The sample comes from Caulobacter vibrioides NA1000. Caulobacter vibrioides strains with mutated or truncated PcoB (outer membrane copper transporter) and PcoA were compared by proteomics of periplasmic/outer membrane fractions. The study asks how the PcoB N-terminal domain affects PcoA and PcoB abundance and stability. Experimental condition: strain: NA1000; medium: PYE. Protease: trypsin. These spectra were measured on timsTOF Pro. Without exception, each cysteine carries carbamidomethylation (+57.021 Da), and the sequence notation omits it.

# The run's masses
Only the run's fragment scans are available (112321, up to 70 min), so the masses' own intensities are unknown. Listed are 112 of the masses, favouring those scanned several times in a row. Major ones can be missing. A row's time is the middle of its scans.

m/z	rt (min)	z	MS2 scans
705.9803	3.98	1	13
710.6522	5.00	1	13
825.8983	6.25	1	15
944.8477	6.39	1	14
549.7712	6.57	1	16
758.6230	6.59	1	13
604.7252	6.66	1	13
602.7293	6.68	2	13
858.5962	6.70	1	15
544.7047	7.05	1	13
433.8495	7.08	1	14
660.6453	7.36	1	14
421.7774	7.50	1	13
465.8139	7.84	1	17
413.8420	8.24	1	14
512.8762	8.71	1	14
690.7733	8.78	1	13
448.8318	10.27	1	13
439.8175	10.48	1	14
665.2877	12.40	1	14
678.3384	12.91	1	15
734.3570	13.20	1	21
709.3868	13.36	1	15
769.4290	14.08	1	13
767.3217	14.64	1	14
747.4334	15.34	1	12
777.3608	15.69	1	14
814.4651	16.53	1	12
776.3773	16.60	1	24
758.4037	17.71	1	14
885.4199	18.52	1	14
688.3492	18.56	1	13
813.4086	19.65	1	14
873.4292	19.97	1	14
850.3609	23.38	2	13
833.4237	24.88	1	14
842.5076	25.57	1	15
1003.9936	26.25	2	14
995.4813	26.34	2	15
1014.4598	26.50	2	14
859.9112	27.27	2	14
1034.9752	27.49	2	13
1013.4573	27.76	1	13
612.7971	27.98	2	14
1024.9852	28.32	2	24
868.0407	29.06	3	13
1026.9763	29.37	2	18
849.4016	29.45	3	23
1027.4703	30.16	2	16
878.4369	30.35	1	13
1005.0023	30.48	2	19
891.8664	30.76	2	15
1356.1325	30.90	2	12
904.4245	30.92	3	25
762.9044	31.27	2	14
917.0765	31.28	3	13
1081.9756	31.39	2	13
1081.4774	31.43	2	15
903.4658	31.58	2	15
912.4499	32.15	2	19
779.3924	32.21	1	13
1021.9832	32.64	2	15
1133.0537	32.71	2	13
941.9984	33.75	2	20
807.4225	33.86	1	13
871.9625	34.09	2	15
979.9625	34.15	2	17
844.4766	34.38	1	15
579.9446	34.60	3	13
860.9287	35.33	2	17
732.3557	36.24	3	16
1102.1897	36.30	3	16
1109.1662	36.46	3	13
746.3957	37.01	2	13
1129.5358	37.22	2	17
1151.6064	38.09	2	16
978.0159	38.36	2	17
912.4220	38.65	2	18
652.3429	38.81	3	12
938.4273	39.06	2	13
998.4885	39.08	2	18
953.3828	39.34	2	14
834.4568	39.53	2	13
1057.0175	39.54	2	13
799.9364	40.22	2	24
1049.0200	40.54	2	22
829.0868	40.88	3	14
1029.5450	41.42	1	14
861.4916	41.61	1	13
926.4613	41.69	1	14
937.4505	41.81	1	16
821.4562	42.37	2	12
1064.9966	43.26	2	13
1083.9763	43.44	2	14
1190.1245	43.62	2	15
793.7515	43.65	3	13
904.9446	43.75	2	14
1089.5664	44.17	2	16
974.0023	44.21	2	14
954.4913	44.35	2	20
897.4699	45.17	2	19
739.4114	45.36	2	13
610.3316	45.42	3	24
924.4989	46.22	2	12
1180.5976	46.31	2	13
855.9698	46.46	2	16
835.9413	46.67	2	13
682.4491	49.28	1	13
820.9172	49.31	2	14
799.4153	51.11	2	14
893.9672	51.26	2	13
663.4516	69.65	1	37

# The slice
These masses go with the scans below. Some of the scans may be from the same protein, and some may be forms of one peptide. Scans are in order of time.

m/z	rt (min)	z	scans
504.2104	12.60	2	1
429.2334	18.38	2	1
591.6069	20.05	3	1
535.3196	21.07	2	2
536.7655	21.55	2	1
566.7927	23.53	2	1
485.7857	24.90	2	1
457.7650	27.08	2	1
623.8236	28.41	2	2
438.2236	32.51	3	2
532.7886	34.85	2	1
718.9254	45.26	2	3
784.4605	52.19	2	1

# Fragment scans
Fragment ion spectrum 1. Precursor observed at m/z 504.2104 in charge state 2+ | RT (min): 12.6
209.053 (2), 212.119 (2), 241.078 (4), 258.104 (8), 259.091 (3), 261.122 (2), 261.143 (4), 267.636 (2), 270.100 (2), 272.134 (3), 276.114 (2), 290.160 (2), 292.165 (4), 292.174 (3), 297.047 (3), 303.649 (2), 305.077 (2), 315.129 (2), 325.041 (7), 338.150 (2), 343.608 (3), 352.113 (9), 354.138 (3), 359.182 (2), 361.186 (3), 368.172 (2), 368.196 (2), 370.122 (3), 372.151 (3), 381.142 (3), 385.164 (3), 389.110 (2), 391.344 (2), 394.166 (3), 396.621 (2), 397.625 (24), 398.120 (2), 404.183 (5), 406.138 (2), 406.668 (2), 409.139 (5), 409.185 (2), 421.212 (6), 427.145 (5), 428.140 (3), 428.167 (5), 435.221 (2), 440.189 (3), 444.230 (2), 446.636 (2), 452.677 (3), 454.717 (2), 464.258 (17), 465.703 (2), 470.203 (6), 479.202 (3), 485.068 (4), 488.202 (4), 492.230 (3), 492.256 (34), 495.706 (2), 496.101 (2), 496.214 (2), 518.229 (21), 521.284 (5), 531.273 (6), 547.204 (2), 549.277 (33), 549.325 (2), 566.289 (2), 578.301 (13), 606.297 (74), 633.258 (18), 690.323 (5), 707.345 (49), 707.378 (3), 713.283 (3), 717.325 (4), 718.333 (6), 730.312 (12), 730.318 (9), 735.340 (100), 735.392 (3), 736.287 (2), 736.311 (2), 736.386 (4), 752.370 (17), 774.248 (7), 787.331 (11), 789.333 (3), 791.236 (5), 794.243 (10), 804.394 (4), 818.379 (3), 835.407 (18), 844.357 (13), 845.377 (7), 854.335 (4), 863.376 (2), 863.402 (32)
Peak labels:
| m/z | ion |
|---|---|
| 404.183 | y4 |
| 518.229 | y6 |
| 633.258 | y7 |
| 730.312 | y8 |
| 787.331 | y9 |
| 394.166 | y9++ |
| 844.357 | y10 |
| 547.204 | b6 |
| 272.134 | y3-NH3 |
| 713.283 | y8-NH3 |
| 385.164 | y9-H2O++ |
| 495.706 | p-NH3++ |
Sequences that fit:
1. YGGPDGGDGGR, 90%

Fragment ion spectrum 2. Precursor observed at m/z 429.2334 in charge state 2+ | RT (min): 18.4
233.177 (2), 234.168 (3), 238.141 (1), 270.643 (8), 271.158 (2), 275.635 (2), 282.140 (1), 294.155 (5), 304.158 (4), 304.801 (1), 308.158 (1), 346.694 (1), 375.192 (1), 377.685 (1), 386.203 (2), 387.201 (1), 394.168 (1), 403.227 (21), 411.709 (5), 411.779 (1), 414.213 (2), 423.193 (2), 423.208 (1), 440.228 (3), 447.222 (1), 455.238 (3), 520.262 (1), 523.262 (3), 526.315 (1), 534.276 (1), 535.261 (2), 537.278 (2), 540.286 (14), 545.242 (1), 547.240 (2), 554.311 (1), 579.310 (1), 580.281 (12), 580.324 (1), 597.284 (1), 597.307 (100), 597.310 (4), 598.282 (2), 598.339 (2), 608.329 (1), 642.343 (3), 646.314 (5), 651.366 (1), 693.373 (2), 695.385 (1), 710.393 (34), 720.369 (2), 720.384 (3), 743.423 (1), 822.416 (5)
Peak labels:
| m/z | ion |
|---|---|
| 304.158 | y2 |
| 403.227 | y3 |
| 540.286 | y4 |
| 270.643 | y4++ |
| 597.310 | y5 |
| 710.393 | y6 |
| 455.238 | b4 |
| 554.311 | b5 |
| 386.203 | y3-NH3 |
| 523.262 | y4-NH3 |
| 579.310 | y5-H2O |
| 580.281 | y5-NH3 |
| 693.373 | y6-NH3 |
| 346.694 | y6-H2O++ |
| 294.155 | int. GHV |
Sequences that fit:
1. FLGHVER, 99%

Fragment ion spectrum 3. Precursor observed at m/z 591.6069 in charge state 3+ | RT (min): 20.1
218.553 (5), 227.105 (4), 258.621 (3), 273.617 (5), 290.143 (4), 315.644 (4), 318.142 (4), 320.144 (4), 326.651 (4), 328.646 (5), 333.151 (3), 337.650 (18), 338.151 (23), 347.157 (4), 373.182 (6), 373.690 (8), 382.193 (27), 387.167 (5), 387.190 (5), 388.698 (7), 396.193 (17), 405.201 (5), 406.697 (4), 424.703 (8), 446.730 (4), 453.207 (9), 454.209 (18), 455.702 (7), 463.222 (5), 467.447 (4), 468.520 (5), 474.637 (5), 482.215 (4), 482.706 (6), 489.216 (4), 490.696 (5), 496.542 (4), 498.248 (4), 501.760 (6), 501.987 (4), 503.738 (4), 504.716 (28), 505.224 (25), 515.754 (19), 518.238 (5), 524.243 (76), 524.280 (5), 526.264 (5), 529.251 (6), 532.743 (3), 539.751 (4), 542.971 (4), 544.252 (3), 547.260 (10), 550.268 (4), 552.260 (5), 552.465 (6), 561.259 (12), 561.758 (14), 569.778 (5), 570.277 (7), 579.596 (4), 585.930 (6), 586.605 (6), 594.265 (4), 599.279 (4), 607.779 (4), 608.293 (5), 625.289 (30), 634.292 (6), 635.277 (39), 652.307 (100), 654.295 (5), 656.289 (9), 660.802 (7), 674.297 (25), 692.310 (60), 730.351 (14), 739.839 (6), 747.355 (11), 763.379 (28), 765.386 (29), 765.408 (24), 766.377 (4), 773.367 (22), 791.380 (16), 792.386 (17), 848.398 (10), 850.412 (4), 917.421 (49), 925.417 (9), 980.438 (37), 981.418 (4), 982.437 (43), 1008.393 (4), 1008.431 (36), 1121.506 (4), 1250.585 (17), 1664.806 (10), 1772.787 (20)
Peak labels:
| m/z | ion |
|---|---|
| 290.143 | y2 |
| 453.207 | y3 |
| 227.105 | y3++ |
| 524.243 | y4 |
| 652.307 | y5 |
| 326.651 | y5++ |
| 765.386 | y6 |
| 925.417 | y7 |
| 982.437 | y8 |
| 692.310 | b7 |
| 791.380 | b8 |
| 396.193 | b8++ |
| 848.398 | b9 |
| 424.703 | b9++ |
| 1008.431 | b10 |
| 504.716 | b10++ |
| 1121.506 | b11 |
| 561.259 | b11++ |
| 625.289 | b12++ |
| 660.802 | b13++ |
| 634.292 | y5-H2O |
| 635.277 | y5-NH3 |
| 318.142 | y5-NH3++ |
| 454.209 | y7-H2O++ |
| 532.743 | y9-NH3++ |
| 674.297 | b7-H2O |
| 337.650 | b7-H2O++ |
| 773.367 | b8-H2O |
| 387.190 | b8-H2O++ |
| 552.260 | b11-H2O++ |
| 763.379 | a8 |
| 980.438 | a10 |
| 585.930 | p-NH3+++ |
| 561.758 | b11++ isotope |
Sequences that fit:
1. TGHHGTTVGCLQAYDR, 99%

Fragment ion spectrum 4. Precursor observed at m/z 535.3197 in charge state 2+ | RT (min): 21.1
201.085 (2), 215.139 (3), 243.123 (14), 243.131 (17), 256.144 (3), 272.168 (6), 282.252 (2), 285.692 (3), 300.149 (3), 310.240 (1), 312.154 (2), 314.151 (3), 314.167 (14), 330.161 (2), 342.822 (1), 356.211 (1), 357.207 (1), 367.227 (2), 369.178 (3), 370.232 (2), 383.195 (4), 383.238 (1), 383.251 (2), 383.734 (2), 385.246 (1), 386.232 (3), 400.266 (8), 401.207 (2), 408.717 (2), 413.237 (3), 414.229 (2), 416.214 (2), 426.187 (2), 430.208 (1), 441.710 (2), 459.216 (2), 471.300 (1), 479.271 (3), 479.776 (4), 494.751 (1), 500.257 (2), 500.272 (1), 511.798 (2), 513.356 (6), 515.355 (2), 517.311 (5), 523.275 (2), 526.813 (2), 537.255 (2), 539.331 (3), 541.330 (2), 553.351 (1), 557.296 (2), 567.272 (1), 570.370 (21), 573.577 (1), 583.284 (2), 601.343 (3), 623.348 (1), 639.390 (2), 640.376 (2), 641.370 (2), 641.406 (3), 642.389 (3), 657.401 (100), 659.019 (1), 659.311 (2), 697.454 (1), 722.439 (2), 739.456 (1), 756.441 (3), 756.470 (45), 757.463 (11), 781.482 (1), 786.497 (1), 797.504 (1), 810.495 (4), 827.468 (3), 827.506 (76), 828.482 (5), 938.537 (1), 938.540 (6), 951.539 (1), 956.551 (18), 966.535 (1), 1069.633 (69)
Peak labels:
| m/z | ion |
|---|---|
| 272.168 | y2 |
| 400.266 | y3 |
| 513.356 | y4 |
| 570.370 | y5 |
| 285.692 | y5++ |
| 657.401 | y6 |
| 756.470 | y7 |
| 827.506 | y8 |
| 956.551 | y9 |
| 243.131 | b2 |
| 314.167 | b3 |
| 413.237 | b4 |
| 500.272 | b5 |
| 557.296 | b6 |
| 383.238 | y3-NH3 |
| 553.351 | y5-NH3 |
| 639.390 | y6-H2O |
| 640.376 | y6-NH3 |
| 739.456 | y7-NH3 |
| 370.232 | y7-NH3++ |
| 810.495 | y8-NH3 |
| 938.540 | y9-H2O |
| 215.139 | a2 |
| 526.813 | p-NH3++ |
| 1069.633 | p |
| 201.085 | int. EA |
Sequences that fit:
1. LEAVSGIKPR, 99%

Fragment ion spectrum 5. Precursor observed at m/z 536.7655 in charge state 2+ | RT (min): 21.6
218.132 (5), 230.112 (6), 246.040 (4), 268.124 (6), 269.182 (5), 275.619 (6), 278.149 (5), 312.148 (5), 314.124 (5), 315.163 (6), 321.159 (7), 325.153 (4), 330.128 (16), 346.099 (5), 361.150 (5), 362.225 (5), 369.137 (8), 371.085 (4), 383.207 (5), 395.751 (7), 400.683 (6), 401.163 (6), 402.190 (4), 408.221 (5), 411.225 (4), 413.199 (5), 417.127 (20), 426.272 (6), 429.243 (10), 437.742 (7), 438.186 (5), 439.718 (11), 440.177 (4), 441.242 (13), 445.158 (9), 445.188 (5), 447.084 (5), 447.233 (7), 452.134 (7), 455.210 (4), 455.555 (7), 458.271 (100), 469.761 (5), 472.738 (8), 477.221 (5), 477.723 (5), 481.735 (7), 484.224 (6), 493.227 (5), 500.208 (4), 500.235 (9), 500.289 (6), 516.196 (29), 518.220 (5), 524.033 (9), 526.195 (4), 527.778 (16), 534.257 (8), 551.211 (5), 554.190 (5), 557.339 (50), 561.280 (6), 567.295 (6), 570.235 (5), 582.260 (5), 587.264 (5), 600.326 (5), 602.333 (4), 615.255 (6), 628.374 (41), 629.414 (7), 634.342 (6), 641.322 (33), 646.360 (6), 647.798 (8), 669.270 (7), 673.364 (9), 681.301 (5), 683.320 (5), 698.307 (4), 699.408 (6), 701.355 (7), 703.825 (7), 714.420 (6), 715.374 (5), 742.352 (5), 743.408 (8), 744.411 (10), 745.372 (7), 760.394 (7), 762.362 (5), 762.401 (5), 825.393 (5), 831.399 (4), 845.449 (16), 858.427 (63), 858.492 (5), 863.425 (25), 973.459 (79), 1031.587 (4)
Peak labels:
| m/z | ion |
|---|---|
| 458.271 | y4 |
| 557.339 | y5 |
| 628.374 | y6 |
| 743.408 | y7 |
| 858.427 | y8 |
| 973.459 | y9 |
| 330.128 | b3 |
| 445.158 | b4 |
| 516.196 | b5 |
| 615.255 | b6 |
| 441.242 | y4-NH3 |
| 587.264 | a6 |
| 401.163 | int. DDAV |
| 417.127 | int. DDDA |
Sequences that fit:
1. VDDDAVPSVR, 99%

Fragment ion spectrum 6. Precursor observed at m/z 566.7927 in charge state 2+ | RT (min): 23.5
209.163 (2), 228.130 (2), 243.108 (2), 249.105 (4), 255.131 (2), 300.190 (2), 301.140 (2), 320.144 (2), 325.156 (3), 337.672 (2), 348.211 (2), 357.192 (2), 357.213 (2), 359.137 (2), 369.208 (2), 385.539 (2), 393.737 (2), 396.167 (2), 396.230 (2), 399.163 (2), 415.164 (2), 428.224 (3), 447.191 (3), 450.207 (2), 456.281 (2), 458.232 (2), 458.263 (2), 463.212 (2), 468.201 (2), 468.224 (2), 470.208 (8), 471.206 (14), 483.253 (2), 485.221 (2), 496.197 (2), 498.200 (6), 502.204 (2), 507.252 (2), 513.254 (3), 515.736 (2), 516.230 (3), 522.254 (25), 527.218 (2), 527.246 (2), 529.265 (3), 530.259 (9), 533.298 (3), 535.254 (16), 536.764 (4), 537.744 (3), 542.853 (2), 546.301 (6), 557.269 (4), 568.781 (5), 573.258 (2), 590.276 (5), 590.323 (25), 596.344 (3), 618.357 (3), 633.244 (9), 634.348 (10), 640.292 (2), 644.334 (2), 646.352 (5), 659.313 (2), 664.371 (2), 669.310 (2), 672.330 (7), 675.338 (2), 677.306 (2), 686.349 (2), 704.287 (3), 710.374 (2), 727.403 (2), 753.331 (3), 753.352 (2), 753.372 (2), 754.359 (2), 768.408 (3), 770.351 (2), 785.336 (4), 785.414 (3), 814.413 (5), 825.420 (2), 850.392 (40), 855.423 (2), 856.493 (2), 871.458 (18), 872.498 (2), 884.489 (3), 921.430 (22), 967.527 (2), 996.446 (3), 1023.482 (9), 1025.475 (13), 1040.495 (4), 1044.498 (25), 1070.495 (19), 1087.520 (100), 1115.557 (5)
Peak labels:
| m/z | ion |
|---|---|
| 249.105 | y2 |
| 590.276 | y6 |
| 677.306 | y7 |
| 300.190 | b3 |
| 357.213 | b4 |
| 456.281 | b5 |
| 785.414 | b9 |
| 884.489 | b10 |
| 516.230 | y5-NH3 |
| 573.258 | y6-NH3 |
| 710.374 | b8-H2O |
| 967.527 | b11-H2O |
Sequences that fit:
1. LVSGVSGQGVTE, 75%

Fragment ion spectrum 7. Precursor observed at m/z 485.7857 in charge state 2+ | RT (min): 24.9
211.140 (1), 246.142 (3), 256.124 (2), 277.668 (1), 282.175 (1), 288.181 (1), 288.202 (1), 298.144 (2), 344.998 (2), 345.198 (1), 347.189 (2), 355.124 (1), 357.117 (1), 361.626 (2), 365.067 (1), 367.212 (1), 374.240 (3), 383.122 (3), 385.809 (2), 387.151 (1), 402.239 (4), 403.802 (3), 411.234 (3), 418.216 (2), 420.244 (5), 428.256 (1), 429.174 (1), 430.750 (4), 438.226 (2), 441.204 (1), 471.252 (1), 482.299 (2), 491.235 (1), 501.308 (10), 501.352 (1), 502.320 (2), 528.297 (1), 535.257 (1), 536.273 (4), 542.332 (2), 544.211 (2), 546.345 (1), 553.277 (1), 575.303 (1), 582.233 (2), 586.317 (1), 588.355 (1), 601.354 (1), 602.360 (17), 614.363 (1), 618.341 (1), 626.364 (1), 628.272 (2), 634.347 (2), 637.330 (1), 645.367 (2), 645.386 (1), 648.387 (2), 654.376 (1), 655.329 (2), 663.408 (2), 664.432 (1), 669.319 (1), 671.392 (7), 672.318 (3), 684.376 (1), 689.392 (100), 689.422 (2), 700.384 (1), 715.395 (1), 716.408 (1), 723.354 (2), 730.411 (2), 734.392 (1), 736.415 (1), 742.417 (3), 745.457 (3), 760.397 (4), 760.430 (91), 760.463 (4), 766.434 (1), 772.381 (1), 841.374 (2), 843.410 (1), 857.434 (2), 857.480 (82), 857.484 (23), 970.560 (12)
Peak labels:
| m/z | ion |
|---|---|
| 288.202 | y2 |
| 402.239 | y3 |
| 501.308 | y4 |
| 602.360 | y5 |
| 689.392 | y6 |
| 345.198 | y6++ |
| 760.430 | y7 |
| 857.484 | y8 |
| 671.392 | y6-H2O |
| 742.417 | y7-H2O |
| 420.244 | y8-H2O++ |
| 970.560 | p |
Sequences that fit:
1. LPASTVNLR, 99%

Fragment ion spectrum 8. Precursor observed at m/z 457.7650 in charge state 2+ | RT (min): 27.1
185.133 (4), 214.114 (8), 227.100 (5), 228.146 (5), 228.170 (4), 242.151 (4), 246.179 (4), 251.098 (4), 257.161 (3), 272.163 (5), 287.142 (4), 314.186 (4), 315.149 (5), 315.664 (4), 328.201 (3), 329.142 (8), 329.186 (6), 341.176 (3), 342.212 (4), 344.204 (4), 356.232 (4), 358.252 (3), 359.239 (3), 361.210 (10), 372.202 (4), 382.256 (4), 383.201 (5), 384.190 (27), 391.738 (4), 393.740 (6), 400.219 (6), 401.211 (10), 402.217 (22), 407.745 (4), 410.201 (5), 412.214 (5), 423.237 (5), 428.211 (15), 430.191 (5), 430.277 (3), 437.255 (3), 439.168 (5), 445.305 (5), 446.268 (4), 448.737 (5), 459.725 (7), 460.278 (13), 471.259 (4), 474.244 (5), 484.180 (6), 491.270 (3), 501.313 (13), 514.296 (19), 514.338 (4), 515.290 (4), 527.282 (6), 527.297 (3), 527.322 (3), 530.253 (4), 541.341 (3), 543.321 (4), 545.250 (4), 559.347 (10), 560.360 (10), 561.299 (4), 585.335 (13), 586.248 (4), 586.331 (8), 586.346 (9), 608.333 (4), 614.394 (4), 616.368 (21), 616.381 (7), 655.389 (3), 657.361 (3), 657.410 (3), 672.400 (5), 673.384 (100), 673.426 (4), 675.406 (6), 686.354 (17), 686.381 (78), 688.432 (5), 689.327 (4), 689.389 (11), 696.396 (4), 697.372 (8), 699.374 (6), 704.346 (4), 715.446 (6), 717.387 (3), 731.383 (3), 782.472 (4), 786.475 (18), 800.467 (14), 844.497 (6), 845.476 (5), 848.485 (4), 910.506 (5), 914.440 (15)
Peak labels:
| m/z | ion |
|---|---|
| 246.179 | y2 |
| 361.210 | y3 |
| 460.278 | y4 |
| 559.347 | y5 |
| 616.368 | y6 |
| 673.384 | y7 |
| 786.475 | y8 |
| 393.740 | y8++ |
| 242.151 | b3 |
| 228.170 | y2-H2O |
| 541.341 | y5-H2O |
| 437.255 | b6-H2O |
Sequences that fit:
1. GALGGVVDVK, 99%

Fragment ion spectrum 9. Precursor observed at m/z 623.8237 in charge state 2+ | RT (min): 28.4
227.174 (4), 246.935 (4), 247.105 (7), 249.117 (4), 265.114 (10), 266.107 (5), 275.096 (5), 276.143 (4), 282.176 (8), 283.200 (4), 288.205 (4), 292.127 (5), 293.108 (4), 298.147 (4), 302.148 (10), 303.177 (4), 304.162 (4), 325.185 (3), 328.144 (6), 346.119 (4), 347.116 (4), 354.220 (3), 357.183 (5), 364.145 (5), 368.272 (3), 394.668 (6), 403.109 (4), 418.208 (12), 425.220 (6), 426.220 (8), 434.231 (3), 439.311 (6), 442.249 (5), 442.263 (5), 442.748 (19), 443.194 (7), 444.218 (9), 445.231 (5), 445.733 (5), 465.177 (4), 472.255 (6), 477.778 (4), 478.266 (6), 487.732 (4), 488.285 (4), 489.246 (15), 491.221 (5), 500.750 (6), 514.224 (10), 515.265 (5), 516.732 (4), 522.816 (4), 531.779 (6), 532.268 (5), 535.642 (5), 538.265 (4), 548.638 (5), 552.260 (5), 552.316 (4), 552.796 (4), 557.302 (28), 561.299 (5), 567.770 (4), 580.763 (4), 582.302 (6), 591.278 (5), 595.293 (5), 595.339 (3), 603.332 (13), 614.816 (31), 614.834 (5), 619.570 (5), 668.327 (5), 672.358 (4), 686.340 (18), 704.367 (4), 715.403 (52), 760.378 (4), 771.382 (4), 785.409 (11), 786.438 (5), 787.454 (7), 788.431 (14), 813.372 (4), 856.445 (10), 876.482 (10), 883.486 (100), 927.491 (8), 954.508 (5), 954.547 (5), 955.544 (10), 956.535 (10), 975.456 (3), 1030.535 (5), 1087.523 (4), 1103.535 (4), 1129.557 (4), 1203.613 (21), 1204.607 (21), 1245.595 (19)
Peak labels:
| m/z | ion |
|---|---|
| 288.205 | y2 |
| 557.302 | y5 |
| 686.340 | y6 |
| 785.409 | y7 |
| 856.445 | y8 |
| 927.491 | y9 |
| 561.299 | b6 |
| 668.327 | y6-H2O |
| 302.148 | b3-H2O |
| 444.218 | b5-H2O |
| 614.816 | p-H2O++ |
Sequences that fit:
1. FATAAVEPGDLR, 99%

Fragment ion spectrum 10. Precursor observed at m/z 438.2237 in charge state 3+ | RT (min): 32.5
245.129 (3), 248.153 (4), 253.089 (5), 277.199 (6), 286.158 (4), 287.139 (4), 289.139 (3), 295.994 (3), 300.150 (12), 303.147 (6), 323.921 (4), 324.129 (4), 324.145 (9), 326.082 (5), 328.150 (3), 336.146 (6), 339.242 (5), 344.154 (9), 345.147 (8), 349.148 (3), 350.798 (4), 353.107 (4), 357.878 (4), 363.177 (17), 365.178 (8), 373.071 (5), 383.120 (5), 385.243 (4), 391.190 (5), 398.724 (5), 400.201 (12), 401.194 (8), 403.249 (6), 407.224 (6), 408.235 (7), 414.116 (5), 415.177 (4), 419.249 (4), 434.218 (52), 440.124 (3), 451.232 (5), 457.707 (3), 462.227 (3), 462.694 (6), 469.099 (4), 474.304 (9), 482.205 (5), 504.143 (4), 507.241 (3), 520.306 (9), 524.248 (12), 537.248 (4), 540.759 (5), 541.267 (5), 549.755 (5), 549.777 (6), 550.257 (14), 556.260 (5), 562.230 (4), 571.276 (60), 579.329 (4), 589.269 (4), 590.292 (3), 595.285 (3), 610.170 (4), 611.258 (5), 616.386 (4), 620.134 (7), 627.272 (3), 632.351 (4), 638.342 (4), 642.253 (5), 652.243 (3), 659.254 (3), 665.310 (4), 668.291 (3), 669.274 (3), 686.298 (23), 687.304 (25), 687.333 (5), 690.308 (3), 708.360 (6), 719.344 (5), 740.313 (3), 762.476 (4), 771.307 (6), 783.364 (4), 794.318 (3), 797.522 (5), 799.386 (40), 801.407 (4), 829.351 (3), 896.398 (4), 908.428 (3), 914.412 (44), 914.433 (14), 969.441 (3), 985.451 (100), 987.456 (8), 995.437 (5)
Peak labels:
| m/z | ion |
|---|---|
| 363.177 | y3 |
| 434.218 | y4 |
| 571.276 | y5 |
| 686.298 | y6 |
| 799.386 | y7 |
| 400.201 | y7++ |
| 914.412 | y8 |
| 457.707 | y8++ |
| 985.451 | y9 |
| 549.777 | y10++ |
| 289.139 | y2-NH3 |
| 668.291 | y6-H2O |
| 669.274 | y6-NH3 |
| 391.190 | y7-H2O++ |
| 896.398 | y8-H2O |
| 540.759 | y10-H2O++ |
| 541.267 | y10-NH3++ |
| 324.129 | int. DHA |
Sequences that fit:
1. TLIADLDHAGMR, 99%

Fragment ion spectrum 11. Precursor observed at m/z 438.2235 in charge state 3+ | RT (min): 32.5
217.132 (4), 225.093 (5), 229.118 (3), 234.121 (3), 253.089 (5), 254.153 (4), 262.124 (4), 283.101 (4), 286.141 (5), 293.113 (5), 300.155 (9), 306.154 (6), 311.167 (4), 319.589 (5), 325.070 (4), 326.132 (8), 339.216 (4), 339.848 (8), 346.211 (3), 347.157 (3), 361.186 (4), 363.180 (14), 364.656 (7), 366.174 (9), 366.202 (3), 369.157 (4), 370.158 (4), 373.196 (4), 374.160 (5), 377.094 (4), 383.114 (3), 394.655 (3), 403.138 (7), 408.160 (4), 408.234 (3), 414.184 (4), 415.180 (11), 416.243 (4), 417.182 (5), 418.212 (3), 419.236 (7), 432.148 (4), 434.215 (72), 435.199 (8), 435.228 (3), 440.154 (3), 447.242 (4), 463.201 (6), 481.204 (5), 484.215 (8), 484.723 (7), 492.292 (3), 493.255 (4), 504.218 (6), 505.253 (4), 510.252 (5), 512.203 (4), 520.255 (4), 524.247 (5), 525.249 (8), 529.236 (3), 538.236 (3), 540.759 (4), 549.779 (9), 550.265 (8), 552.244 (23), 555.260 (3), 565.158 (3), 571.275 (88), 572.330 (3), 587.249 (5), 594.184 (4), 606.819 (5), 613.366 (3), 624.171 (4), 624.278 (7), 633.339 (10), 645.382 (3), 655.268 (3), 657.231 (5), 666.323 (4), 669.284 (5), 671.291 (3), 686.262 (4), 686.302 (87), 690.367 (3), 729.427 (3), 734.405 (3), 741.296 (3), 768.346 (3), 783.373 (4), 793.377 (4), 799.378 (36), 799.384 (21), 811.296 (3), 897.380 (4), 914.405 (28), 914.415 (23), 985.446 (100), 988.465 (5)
The same precursor as scan 10 and at about the same time. Recurring here: scan 10's y3, y4, y5, y6, y7, y8 and y9.
Peak labels:
| m/z | ion |
|---|---|
| 306.154 | y2 |
| 363.180 | y3 |
| 434.215 | y4 |
| 571.275 | y5 |
| 286.141 | y5++ |
| 686.302 | y6 |
| 799.384 | y7 |
| 914.415 | y8 |
| 985.446 | y9 |
| 669.284 | y6-NH3 |
| 897.380 | y8-NH3 |
| 484.215 | y9-H2O++ |
| 540.759 | y10-H2O++ |
| 229.118 | int. DL |
| 300.155 | int. IAD |
| 366.174 | int. LDH |
| 415.180 | int. ADLD |
| 481.204 | int. DLDH |
Sequences that fit:
1. TLIADLDHAGMR, 99%

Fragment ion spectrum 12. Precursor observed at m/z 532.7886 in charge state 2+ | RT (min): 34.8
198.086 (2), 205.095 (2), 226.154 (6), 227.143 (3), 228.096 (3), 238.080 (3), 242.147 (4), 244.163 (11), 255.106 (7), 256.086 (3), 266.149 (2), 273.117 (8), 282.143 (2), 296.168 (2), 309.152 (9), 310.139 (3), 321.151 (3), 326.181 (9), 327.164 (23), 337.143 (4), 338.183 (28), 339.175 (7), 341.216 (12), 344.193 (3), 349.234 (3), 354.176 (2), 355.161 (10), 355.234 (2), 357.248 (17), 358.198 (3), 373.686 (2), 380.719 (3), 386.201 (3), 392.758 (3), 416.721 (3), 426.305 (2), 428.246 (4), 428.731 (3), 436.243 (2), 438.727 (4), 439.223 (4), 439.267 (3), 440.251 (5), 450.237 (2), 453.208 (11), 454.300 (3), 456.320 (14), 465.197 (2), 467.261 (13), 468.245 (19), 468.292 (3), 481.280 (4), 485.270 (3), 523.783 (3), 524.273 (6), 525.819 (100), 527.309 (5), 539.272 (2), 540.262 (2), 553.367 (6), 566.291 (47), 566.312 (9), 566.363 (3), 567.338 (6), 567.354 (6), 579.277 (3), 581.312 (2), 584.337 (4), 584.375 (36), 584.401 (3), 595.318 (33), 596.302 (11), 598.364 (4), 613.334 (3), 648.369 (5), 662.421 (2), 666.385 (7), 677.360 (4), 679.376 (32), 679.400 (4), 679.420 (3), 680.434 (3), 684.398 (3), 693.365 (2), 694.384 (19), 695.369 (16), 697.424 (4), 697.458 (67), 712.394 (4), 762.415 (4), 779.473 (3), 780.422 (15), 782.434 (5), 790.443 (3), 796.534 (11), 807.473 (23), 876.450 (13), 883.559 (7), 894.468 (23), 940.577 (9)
Peak labels:
| m/z | ion |
|---|---|
| 338.183 | y2 |
| 453.208 | y3 |
| 566.291 | y4 |
| 679.376 | y5 |
| 780.422 | y6 |
| 894.468 | y7 |
| 386.201 | b4 |
| 321.151 | y2-NH3 |
| 762.415 | y6-H2O |
| 876.450 | y7-H2O |
| 438.727 | y7-H2O++ |
| 439.223 | y7-NH3++ |
| 481.280 | b5-H2O |
| 523.783 | p-H2O++ |
| 524.273 | p-NH3++ |
Sequences that fit:
1. GLNTLIDYR, 99%

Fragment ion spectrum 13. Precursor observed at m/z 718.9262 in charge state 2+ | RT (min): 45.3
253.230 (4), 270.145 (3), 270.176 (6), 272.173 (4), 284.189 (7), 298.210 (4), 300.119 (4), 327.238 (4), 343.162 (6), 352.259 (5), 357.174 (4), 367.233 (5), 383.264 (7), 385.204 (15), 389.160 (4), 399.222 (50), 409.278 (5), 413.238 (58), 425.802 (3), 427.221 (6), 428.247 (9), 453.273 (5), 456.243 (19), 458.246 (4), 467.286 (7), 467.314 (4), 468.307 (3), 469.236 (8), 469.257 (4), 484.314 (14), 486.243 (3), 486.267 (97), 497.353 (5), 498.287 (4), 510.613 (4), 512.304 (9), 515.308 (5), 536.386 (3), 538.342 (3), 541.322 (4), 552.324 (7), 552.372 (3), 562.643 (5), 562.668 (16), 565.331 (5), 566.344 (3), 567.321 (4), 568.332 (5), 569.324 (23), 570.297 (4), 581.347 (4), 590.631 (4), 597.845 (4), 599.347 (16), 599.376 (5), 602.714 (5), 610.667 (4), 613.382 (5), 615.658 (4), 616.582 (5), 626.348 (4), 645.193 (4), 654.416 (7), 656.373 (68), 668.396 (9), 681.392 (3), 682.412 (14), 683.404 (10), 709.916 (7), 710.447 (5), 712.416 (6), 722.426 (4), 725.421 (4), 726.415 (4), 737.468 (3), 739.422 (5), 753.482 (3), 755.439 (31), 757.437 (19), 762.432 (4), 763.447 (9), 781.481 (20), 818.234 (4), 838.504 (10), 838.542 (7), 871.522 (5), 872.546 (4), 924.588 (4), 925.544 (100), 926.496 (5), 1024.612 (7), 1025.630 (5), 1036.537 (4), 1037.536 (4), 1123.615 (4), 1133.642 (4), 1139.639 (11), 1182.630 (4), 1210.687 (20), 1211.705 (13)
Peak labels:
| m/z | ion |
|---|---|
| 486.267 | y5 |
| 599.347 | y6 |
| 656.373 | y7 |
| 755.439 | y8 |
| 925.544 | y10 |
| 1024.612 | y11 |
| 1139.639 | y12 |
| 1210.687 | y13 |
| 298.210 | b3 |
| 413.238 | b4 |
| 512.304 | b5 |
| 569.324 | b6 |
| 682.412 | b7 |
| 781.481 | b8 |
| 838.504 | b9 |
| 469.236 | y5-NH3 |
| 484.314 | a5 |
| 654.416 | a7 |
| 753.482 | a8 |
| 709.916 | p-H2O++ |
| 343.162 | int. ADVG |
| 367.233 | int. VGLP |
| 383.264 | int. LVGL |
| 399.222 | int. IADV |
Sequences that fit:
1. LIADVGLVGLPNAGK, 99%

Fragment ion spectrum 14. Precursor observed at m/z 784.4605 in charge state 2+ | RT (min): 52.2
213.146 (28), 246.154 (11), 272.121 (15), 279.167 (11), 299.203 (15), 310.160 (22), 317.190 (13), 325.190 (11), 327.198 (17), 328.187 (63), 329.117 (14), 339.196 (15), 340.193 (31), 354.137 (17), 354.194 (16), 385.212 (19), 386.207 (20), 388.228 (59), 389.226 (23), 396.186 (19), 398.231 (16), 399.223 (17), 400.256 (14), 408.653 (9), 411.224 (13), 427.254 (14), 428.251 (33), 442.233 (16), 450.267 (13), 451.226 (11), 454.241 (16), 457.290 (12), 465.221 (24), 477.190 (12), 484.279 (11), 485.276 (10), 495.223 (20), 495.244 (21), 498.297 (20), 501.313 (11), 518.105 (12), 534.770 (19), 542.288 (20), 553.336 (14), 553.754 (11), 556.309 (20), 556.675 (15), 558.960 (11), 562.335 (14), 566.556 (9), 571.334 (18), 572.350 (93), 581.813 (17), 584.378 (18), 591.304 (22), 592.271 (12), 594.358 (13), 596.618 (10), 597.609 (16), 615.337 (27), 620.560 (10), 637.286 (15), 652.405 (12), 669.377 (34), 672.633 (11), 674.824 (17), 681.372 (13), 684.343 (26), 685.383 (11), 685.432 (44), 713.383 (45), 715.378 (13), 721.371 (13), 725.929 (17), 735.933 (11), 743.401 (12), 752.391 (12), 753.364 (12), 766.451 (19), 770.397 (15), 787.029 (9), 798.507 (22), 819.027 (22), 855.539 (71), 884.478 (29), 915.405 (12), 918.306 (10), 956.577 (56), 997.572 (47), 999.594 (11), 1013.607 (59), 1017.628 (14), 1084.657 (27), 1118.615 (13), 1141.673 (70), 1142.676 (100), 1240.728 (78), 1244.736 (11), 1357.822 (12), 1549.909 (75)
Peak labels:
| m/z | ion |
|---|---|
| 246.154 | y2 |
| 317.190 | y3 |
| 388.228 | y4 |
| 501.313 | y5 |
| 572.350 | y6 |
| 685.432 | y7 |
| 798.507 | y8 |
| 855.539 | y9 |
| 956.577 | y10 |
| 1013.607 | y11 |
| 1084.657 | y12 |
| 1141.673 | y13 |
| 571.334 | y13++ |
| 1240.728 | y14 |
| 328.187 | b3 |
| 427.254 | b4 |
| 484.279 | b5 |
| 713.383 | b8 |
| 770.397 | b9 |
| 498.297 | y11-H2O++ |
| 562.335 | y13-H2O++ |
| 669.377 | y15-H2O++ |
| 725.929 | y16-H2O++ |
| 752.391 | b9-H2O |
| 685.383 | a8 |
| 272.121 | int. DVG |
Sequences that fit:
1. VLDVGAGTGLLAIAAAR, 99%

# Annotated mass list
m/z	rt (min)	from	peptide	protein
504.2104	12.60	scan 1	YGGPDGGDGGR	cgtA
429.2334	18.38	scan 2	FLGHVER	cgtA
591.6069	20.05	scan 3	TGHHGTTVGCLQAYDR	prmA
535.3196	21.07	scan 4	LEAVSGIKPR	cgtA
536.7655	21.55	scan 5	VDDDAVPSVR	TonB-dependent receptor (A0A0H3C7B9)
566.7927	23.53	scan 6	LVSGVSGQGVTE (uncertain)	cgtA, if the peptide is right
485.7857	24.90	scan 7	LPASTVNLR	prmA
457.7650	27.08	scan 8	GALGGVVDVK	TonB-dependent receptor (A0A0H3C7B9)
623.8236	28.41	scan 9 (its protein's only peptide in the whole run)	FATAAVEPGDLR	ftrA (rests on one peptide)
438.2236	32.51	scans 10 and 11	TLIADLDHAGMR	cgtA
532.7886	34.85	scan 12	GLNTLIDYR	cgtA
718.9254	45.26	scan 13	LIADVGLVGLPNAGK	cgtA
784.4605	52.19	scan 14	VLDVGAGTGLLAIAAAR	prmA

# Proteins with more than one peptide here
- Scans 1, 2, 4, 10, 11, 12 and 13: 6 peptides of GTPase Obg/CgtA (cgtA, B8GYI7). These scans cover residues 31-41, 52-60, 103-114, 158-172, 231-237 and 297-306 of its 354 residues. Scan 6 may belong here too.
- Scans 3, 7 and 14: 3 peptides of Ribosomal protein L11 methyltransferase (prmA, Q9A838). These scans cover residues 111-119, 128-143 and 153-169 of its 288 residues.
- Scans 5 and 8: 2 peptides of TonB-dependent receptor (CCNA_01189, A0A0H3C7B9). These scans cover residues 261-270 and 503-512 of its 966 residues.